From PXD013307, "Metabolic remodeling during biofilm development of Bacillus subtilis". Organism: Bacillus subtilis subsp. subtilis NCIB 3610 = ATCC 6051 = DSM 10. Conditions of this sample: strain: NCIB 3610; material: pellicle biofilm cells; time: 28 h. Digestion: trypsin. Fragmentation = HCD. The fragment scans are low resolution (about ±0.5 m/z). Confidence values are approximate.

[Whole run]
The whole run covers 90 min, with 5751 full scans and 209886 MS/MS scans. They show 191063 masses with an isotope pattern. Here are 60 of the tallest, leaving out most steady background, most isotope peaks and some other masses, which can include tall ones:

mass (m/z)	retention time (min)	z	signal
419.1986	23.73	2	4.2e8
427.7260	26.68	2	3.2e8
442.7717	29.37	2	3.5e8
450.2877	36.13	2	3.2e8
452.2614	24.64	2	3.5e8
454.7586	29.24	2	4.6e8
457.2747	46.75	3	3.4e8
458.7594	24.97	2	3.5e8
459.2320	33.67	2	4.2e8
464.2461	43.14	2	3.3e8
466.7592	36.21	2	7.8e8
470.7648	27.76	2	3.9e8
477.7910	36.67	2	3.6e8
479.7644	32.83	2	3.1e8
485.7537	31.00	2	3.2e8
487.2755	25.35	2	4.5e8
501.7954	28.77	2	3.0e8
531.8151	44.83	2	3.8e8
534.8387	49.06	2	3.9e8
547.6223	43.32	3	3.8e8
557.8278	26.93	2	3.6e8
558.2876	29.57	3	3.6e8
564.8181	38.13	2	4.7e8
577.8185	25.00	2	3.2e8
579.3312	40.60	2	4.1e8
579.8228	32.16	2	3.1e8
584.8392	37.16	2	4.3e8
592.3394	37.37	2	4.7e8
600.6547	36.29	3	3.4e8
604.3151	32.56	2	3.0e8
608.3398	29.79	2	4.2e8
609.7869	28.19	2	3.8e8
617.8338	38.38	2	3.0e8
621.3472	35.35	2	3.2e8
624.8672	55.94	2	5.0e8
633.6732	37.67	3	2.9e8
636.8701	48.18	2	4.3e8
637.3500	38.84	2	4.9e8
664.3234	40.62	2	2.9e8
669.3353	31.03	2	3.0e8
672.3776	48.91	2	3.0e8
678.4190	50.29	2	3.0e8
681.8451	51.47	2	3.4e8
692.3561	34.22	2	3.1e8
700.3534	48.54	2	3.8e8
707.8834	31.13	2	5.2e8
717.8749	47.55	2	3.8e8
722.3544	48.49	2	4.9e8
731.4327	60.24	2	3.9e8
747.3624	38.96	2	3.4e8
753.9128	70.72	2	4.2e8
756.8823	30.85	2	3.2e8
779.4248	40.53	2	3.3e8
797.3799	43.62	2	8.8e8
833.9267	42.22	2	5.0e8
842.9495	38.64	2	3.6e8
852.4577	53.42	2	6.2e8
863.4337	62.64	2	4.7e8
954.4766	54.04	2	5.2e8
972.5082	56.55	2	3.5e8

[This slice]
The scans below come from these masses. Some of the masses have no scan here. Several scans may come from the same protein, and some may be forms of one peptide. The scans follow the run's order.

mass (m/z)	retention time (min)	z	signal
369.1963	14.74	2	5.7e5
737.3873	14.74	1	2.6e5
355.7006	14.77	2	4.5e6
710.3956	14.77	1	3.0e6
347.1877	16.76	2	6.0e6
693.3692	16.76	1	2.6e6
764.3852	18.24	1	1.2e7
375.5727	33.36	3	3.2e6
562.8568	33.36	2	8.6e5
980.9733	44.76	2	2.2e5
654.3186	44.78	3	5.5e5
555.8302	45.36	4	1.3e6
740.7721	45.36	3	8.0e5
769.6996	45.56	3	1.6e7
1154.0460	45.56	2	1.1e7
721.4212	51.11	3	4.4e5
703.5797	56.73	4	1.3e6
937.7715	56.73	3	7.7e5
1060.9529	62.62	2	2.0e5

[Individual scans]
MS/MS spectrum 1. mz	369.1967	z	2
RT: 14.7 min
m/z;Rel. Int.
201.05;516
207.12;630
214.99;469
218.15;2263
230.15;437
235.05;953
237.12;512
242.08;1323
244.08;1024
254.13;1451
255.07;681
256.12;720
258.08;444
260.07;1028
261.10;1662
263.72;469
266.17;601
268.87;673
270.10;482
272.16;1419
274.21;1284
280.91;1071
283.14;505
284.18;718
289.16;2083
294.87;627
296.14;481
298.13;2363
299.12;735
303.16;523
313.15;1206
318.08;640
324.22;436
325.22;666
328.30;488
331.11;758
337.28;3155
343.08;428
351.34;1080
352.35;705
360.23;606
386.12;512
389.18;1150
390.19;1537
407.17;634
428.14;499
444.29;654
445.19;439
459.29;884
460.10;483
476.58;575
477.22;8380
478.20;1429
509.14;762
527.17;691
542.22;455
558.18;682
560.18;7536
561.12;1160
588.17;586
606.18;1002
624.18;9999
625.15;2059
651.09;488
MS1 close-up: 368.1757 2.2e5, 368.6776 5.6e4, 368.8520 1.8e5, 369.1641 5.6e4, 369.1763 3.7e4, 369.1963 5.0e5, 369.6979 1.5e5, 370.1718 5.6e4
Assignments:
m/z 201.05: y2-NH3
m/z 218.15: y2
m/z 261.10: b2
m/z 272.16: y3-NH3
m/z 289.16: y3
m/z 390.19: y4
m/z 477.22: y5
m/z 478.20: y5 M+1
m/z 624.18: y6
m/z 625.15: y6 M+1
Suggested sequence: IM(ox)STAAK
Chance of being right: 90%
Source protein: Putative aldehyde dehydrogenase DhaS (dhaS, O34660)

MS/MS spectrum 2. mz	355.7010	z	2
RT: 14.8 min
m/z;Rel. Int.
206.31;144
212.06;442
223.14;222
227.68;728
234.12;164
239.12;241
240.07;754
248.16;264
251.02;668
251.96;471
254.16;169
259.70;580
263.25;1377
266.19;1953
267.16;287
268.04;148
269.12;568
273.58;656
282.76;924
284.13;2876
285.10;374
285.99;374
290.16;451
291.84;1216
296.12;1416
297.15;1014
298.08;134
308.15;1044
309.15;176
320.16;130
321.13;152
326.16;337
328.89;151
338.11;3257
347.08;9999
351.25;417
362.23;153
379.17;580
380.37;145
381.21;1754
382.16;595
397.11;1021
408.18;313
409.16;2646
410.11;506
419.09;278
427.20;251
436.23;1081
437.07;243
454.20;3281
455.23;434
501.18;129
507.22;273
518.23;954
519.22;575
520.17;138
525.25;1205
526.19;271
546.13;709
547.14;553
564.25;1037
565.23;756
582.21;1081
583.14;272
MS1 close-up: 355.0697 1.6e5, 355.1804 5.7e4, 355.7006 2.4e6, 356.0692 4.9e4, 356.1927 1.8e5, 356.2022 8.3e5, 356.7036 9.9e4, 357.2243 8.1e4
Assignments:
m/z 239.12: b3-H2O
m/z 240.07: b3-NH3
m/z 263.25: y5^2
m/z 266.19: y2-H2O
m/z 284.13: y2
m/z 291.84: y6^2
m/z 296.12: b4-H2O
m/z 379.17: y3-H2O
m/z 397.11: y3
m/z 409.16: b5-H2O
m/z 427.20: b5
m/z 436.23: y4-H2O
m/z 437.07: y4-H2O M+1
m/z 454.20: y4
m/z 455.23: y4 M+1
m/z 525.25: y5
m/z 526.19: y5 M+1
m/z 546.13: b6-H2O
m/z 564.25: b6
m/z 582.21: y6
m/z 583.14: y6 M+1
Suggested sequence: QGAGLHK
Chance of being right: 99%
Source protein: Putative aldehyde dehydrogenase DhaS (dhaS, O34660)

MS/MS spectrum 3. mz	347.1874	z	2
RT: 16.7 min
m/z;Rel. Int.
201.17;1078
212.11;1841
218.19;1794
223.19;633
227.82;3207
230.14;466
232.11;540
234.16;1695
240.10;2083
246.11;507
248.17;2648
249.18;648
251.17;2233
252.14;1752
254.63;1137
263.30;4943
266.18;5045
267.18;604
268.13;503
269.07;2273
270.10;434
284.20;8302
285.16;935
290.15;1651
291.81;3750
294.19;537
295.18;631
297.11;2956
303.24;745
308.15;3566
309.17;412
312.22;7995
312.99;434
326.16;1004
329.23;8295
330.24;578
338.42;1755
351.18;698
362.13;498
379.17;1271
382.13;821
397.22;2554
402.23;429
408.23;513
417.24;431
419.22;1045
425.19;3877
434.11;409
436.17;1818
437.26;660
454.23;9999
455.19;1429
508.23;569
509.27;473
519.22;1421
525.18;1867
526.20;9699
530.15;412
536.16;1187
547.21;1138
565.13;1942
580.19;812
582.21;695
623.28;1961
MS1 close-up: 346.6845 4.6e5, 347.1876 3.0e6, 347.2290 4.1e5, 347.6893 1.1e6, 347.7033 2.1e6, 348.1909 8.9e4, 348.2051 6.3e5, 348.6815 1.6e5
Against scan 2, the neutral mass is about 17.03 Da lighter. Recurring here: scan 2's y2, y3, y4, y5, y5^2 and y6^2. Moved by the same mass: that scan's b6 to 547.21.
Assignments:
m/z 212.11: a3
m/z 223.19: b3-NH3
m/z 227.82: y4^2
m/z 240.10: b3
m/z 263.30: y5^2
m/z 266.18: y2-H2O
m/z 284.20: y2
m/z 291.81: y6^2
m/z 297.11: b4
m/z 338.42: prec-H2O^2
m/z 397.22: y3
m/z 454.23: y4
m/z 455.19: y4 M+1
m/z 508.23: y5-NH3
m/z 525.18: y5
m/z 530.15: b6-NH3
m/z 547.21: b6
Suggested sequence: (pyro)-QGAGLHK
Chance of being right: 99%
Source protein: Putative aldehyde dehydrogenase DhaS (dhaS, O34660)

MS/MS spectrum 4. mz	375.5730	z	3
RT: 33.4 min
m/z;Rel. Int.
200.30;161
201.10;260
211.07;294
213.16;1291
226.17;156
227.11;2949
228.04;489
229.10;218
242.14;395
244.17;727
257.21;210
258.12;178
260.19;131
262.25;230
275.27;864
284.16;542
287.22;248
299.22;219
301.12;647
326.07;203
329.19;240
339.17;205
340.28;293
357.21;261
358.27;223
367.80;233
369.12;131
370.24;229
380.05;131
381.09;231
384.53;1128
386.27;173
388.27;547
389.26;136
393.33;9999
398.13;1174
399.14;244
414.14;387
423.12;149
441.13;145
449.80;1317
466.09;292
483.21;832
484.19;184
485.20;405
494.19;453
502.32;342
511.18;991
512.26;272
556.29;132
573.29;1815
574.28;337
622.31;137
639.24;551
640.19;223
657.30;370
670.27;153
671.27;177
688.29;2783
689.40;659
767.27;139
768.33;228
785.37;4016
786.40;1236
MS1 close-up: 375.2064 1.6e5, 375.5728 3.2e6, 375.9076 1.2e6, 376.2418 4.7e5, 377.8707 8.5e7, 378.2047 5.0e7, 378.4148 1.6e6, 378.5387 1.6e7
Assignments:
m/z 227.11: b2
m/z 275.27: y2
m/z 287.22: y5^2
m/z 340.28: b3
m/z 370.24: y3-H2O
m/z 388.27: y3
m/z 389.26: y3 M+1
m/z 393.33: y7^2
m/z 449.80: y8^2
m/z 485.20: y4-NH3
m/z 502.32: y4
m/z 573.29: y5
m/z 574.28: y5 M+1
m/z 688.29: y6
m/z 689.40: y6 M+1
m/z 785.37: y7
m/z 786.40: y7 M+1
Suggested sequence: ILLPDANLKK
Chance of being right: 99%
Source protein: Putative aldehyde dehydrogenase DhaS (dhaS, O34660)

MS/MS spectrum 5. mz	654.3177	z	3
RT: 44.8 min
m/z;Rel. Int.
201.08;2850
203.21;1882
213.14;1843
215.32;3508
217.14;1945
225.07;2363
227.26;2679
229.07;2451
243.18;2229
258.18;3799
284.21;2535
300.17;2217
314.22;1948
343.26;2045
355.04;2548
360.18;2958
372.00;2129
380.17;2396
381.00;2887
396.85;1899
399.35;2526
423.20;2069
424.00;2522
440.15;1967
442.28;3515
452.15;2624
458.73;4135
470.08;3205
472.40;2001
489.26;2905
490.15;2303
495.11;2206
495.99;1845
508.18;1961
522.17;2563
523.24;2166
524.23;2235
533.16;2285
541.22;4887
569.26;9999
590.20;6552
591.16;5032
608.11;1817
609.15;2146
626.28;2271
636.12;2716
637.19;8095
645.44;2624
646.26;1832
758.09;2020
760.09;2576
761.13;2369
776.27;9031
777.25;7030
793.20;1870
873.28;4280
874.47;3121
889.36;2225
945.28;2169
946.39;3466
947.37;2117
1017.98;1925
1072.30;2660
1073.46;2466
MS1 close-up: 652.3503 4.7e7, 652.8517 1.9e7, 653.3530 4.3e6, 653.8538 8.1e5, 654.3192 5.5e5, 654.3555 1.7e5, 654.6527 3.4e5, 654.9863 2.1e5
Assignments:
m/z 229.07: y2-NH3
m/z 360.18: y3
m/z 489.26: y4
m/z 508.18: b10^2
m/z 590.20: y5
m/z 776.27: y6
m/z 873.28: b8
m/z 889.36: y7
m/z 945.28: y17^2
m/z 946.39: y8
m/z 947.37: y8 M+1
m/z 1072.30: b11
Suggested sequence: AN(deam)HSEYGLAAGLWTENVK
Chance of being right: 90%
Source protein: Putative aldehyde dehydrogenase DhaS (dhaS, O34660)

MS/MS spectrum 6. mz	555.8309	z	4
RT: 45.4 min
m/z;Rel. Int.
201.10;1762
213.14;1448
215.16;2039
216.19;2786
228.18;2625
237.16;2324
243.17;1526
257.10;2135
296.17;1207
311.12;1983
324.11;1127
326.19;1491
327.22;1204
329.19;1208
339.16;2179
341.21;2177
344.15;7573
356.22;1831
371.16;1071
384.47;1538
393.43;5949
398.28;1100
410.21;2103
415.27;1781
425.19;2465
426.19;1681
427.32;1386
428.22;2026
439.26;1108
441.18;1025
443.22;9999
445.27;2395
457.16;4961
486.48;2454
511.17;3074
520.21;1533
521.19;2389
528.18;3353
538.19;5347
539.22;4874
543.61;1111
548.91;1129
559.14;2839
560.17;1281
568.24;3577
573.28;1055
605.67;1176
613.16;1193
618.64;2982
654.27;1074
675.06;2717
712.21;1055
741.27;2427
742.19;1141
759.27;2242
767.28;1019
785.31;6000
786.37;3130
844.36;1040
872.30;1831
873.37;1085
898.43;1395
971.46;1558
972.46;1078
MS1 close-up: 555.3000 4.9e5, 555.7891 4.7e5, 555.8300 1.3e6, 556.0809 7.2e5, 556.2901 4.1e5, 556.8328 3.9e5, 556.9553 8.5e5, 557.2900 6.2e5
Relative to scan 4, this peptide measures about 1095.60 Da heavier. The peaks in common include that scan's y5, y7 and y7^2.
Assignments:
m/z 201.10: b2
m/z 296.17: b3-H2O
m/z 393.43: y7^2
m/z 425.19: b4-H2O
m/z 443.22: b4
m/z 548.91: b11^2
m/z 573.28: y5
m/z 605.67: b12^2
m/z 712.21: y13^2
m/z 785.31: y7
m/z 786.37: y7 M+1
m/z 898.43: y8
Suggested sequence: VTLELGGKSPNILLPDANLKK
Chance of being right: 99%
Source protein: Putative aldehyde dehydrogenase DhaS (dhaS, O34660)

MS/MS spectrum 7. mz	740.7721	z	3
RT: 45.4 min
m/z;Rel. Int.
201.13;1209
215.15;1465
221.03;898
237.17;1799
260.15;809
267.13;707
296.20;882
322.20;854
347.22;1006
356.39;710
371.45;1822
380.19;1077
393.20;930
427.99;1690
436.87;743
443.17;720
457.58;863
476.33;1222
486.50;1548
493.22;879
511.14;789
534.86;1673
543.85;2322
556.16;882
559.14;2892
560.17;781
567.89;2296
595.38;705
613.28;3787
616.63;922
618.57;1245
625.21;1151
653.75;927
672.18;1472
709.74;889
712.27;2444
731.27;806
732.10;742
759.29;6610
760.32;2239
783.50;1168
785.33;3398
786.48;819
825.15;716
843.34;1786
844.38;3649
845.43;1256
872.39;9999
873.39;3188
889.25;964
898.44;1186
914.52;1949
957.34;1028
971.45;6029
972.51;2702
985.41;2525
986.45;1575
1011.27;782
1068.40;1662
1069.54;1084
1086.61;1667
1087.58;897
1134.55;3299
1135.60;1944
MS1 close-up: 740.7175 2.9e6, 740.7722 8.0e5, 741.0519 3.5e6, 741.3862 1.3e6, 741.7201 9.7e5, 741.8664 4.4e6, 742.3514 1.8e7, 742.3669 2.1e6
Same neutral mass as scan 6, in a different charge state and at about the same time. Recurring here: that scan's b2, b4, y7, y7^2, y8 and y13^2.
Assignments:
m/z 201.13: b2
m/z 296.20: b3-H2O
m/z 393.20: y7^2
m/z 443.17: b4
m/z 595.38: b6-H2O
m/z 613.28: b6
m/z 712.27: y13^2
m/z 785.33: y7
m/z 786.48: y7 M+1
m/z 898.44: y8
Suggested sequence: VTLELGGKSPNILLPDANLKK
Chance of being right: 90%
Source protein: Putative aldehyde dehydrogenase DhaS (dhaS, O34660)

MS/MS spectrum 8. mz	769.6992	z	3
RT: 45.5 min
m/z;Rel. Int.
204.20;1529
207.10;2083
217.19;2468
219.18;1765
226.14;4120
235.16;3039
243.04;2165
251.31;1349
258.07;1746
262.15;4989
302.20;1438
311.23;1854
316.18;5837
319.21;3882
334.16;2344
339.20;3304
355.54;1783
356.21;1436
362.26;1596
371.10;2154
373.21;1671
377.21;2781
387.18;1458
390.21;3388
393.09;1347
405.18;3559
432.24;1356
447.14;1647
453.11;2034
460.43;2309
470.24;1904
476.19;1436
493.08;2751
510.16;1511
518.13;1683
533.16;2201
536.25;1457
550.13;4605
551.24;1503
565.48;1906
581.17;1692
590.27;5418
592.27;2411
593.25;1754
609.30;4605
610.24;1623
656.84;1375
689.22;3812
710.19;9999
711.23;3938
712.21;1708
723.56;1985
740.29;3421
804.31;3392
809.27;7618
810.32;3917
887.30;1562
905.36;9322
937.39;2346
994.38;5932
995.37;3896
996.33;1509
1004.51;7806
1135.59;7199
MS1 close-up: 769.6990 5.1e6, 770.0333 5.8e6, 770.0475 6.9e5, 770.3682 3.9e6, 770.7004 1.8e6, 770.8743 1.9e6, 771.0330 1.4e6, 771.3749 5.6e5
Assignments:
m/z 262.15: y2
m/z 311.23: a4
m/z 319.21: y3
m/z 339.20: b4
m/z 373.21: y4-NH3
m/z 390.21: y4
m/z 405.18: y7^2
m/z 533.16: y5-NH3
m/z 536.25: b11^2
m/z 550.13: y5
m/z 551.24: y5 M+1
m/z 710.19: y6
m/z 711.23: y6 M+1
m/z 809.27: y7
m/z 810.32: y7 M+1
m/z 937.39: y8
m/z 994.38: y9
m/z 995.37: y9 M+1
Suggested sequence: AIPGALNGVMFNQGQVC(cam)C(cam)AGSR
Chance of being right: 90%
Source protein: Putative aldehyde dehydrogenase DhaS (dhaS, O34660)

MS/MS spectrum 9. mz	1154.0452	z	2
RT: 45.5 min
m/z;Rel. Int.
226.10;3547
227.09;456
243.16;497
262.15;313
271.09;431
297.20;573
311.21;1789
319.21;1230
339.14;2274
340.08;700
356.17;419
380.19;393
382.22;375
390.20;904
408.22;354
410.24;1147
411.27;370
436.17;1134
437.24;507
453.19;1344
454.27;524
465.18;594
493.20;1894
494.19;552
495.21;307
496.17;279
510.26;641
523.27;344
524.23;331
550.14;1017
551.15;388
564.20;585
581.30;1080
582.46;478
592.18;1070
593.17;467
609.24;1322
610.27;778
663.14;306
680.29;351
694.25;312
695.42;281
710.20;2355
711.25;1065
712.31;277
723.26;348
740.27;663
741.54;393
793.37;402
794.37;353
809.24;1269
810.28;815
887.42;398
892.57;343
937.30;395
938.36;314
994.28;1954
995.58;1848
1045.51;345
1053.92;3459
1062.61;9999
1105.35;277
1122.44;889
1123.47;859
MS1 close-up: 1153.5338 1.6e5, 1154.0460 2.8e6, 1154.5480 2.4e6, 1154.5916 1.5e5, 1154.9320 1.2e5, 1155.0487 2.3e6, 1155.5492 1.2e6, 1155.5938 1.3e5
The same neutral mass as scan 8, in a different charge state and at about the same time. The peaks in common include that scan's y2, y3, y4, y5, y6, y7, y8 and y9.
Assignments:
m/z 262.15: y2
m/z 311.21: a4
m/z 319.21: y3
m/z 339.14: b4
m/z 382.22: a5
m/z 390.20: y4
m/z 410.24: b5
m/z 411.27: b5 M+1
m/z 523.27: b6
m/z 550.14: y5
m/z 551.15: y5 M+1
m/z 609.24: a7
m/z 694.25: b8
m/z 710.20: y6
m/z 711.25: y6 M+1
m/z 793.37: b9
m/z 809.24: y7
m/z 810.28: y7 M+1
m/z 937.30: y8
m/z 994.28: y9
m/z 1105.35: y10-NH3
m/z 1122.44: y10
Suggested sequence: AIPGALNGVMFNQGQVC(cam)C(cam)AGSR
Chance of being right: 99%
Source protein: Putative aldehyde dehydrogenase DhaS (dhaS, O34660)

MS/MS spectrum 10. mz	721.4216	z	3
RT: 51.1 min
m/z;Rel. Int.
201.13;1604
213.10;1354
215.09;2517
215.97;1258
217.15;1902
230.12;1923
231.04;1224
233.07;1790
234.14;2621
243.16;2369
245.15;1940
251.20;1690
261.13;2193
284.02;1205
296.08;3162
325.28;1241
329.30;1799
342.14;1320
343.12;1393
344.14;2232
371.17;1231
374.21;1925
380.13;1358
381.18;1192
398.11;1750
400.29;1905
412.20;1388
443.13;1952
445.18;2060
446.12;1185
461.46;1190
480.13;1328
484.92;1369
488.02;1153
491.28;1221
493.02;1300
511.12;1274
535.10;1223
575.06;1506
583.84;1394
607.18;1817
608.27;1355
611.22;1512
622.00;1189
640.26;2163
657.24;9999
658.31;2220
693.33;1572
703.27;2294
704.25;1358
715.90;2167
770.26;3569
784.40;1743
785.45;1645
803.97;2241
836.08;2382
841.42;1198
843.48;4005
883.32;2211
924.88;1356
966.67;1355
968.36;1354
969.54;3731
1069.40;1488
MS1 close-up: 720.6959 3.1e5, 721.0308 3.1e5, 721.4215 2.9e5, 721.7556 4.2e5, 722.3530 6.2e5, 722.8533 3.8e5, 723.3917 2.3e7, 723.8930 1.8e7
Assignments:
m/z 296.08: b3-H2O
m/z 374.21: y3
m/z 443.13: b4
m/z 445.18: y4
m/z 583.84: b11^2
m/z 640.26: b12^2 or y6-NH3
m/z 657.24: y6
m/z 658.31: y6 M+1
m/z 770.26: y7
m/z 803.97: y15^2
m/z 883.32: y8
m/z 924.88: y17^2
Suggested sequence: VTLELGGK(but)SPNILLPDANLK
Chance of being right: 45%
Alternative assignments: another sequence or form, probability 55%
Source protein: Putative aldehyde dehydrogenase DhaS (dhaS, O34660), if the peptide is right

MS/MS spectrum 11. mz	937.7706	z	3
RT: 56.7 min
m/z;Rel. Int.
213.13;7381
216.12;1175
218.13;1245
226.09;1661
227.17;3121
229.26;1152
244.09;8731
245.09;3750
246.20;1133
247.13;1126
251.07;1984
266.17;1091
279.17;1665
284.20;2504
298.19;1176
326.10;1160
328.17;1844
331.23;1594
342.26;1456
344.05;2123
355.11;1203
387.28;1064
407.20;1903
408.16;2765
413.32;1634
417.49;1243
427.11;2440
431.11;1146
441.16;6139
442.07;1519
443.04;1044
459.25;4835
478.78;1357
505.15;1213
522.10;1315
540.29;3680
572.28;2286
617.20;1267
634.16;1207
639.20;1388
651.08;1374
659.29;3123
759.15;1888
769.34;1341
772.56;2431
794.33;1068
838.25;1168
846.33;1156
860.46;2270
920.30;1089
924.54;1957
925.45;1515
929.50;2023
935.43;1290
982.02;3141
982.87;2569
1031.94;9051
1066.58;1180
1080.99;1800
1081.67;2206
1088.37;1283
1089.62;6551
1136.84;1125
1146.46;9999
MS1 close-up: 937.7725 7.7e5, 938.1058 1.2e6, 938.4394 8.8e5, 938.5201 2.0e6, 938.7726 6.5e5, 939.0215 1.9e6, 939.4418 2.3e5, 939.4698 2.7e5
Assignments:
m/z 216.12: a2
m/z 226.09: b2-H2O
m/z 244.09: b2
m/z 266.17: y2-H2O
m/z 284.20: y2
m/z 407.20: b3
m/z 505.15: b4-NH3
m/z 522.10: b4
m/z 634.16: y12^2 or b5-NH3
m/z 651.08: b5
m/z 759.15: y14^2
m/z 794.33: y15^2
m/z 924.54: y17^2
m/z 982.02: y18^2
m/z 1031.94: y19^2
m/z 1066.58: y10
m/z 1080.99: y20^2
Suggested sequence: DQYDEVVDEMASYAESLRQGAGLHK
Chance of being right: 99%
Source protein: Putative aldehyde dehydrogenase DhaS (dhaS, O34660)

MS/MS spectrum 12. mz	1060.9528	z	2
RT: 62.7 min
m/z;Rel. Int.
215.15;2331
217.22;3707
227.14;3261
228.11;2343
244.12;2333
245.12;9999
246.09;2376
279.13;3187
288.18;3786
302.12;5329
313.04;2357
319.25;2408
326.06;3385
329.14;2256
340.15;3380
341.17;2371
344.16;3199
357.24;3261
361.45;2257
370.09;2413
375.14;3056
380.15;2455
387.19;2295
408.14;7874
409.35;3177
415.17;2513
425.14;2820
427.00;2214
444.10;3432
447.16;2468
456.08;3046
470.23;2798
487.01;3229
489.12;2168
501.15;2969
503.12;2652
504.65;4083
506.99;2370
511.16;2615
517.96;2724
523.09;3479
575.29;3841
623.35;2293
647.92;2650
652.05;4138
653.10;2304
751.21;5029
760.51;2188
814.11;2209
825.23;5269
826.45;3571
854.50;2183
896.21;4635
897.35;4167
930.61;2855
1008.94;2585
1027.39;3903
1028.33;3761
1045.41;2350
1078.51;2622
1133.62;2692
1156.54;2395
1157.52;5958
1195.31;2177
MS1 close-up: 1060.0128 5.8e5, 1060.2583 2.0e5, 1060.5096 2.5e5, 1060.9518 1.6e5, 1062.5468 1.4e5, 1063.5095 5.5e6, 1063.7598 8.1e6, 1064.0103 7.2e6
Assignments:
m/z 245.12: b2
m/z 288.18: y2
m/z 375.14: y3
m/z 380.15: a3
m/z 408.14: b3
m/z 523.09: b4
m/z 575.29: y5
m/z 652.05: b5
m/z 653.10: b5 M+1
m/z 751.21: b6
m/z 825.23: y7
m/z 896.21: y8
m/z 1027.39: y9
m/z 1156.54: y10
Suggested sequence: DQ(deam)YDEVVDEMASYAESLR
Chance of being right: 90%
Source protein: Putative aldehyde dehydrogenase DhaS (dhaS, O34660)

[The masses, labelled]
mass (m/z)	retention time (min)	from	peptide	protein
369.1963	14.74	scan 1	IM(ox)STAAK	dhaS
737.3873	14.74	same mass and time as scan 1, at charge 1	IM(ox)STAAK	dhaS
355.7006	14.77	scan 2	QGAGLHK	dhaS
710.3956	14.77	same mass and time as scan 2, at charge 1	QGAGLHK	dhaS
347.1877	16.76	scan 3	(pyro)-QGAGLHK	dhaS
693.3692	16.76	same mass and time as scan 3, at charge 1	(pyro)-QGAGLHK	dhaS
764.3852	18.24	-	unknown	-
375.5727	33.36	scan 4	ILLPDANLKK	dhaS
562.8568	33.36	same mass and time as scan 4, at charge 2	ILLPDANLKK	dhaS
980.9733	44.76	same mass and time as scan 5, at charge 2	AN(deam)HSEYGLAAGLWTENVK	dhaS
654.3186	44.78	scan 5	AN(deam)HSEYGLAAGLWTENVK	dhaS
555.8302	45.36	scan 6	VTLELGGKSPNILLPDANLKK	dhaS
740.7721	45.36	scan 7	VTLELGGKSPNILLPDANLKK	dhaS
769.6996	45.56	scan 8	AIPGALNGVMFNQGQVC(cam)C(cam)AGSR	dhaS
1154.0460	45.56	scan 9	AIPGALNGVMFNQGQVC(cam)C(cam)AGSR	dhaS
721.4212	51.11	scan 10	VTLELGGK(but)SPNILLPDANLK (only a guess)	dhaS, if the peptide is right
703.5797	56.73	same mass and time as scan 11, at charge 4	DQYDEVVDEMASYAESLRQGAGLHK	dhaS
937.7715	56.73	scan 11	DQYDEVVDEMASYAESLRQGAGLHK	dhaS
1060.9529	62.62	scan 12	DQ(deam)YDEVVDEMASYAESLR	dhaS

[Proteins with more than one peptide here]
- Scans 1, 2, 3, 4, 5, 6, 7, 8, 9, 11 and 12: 8 peptides of Putative aldehyde dehydrogenase DhaS (dhaS, O34660). These scans cover residues 252-258, 263-305, 311-335 and 418-435 of its 495 residues. Scan 10 may belong here too.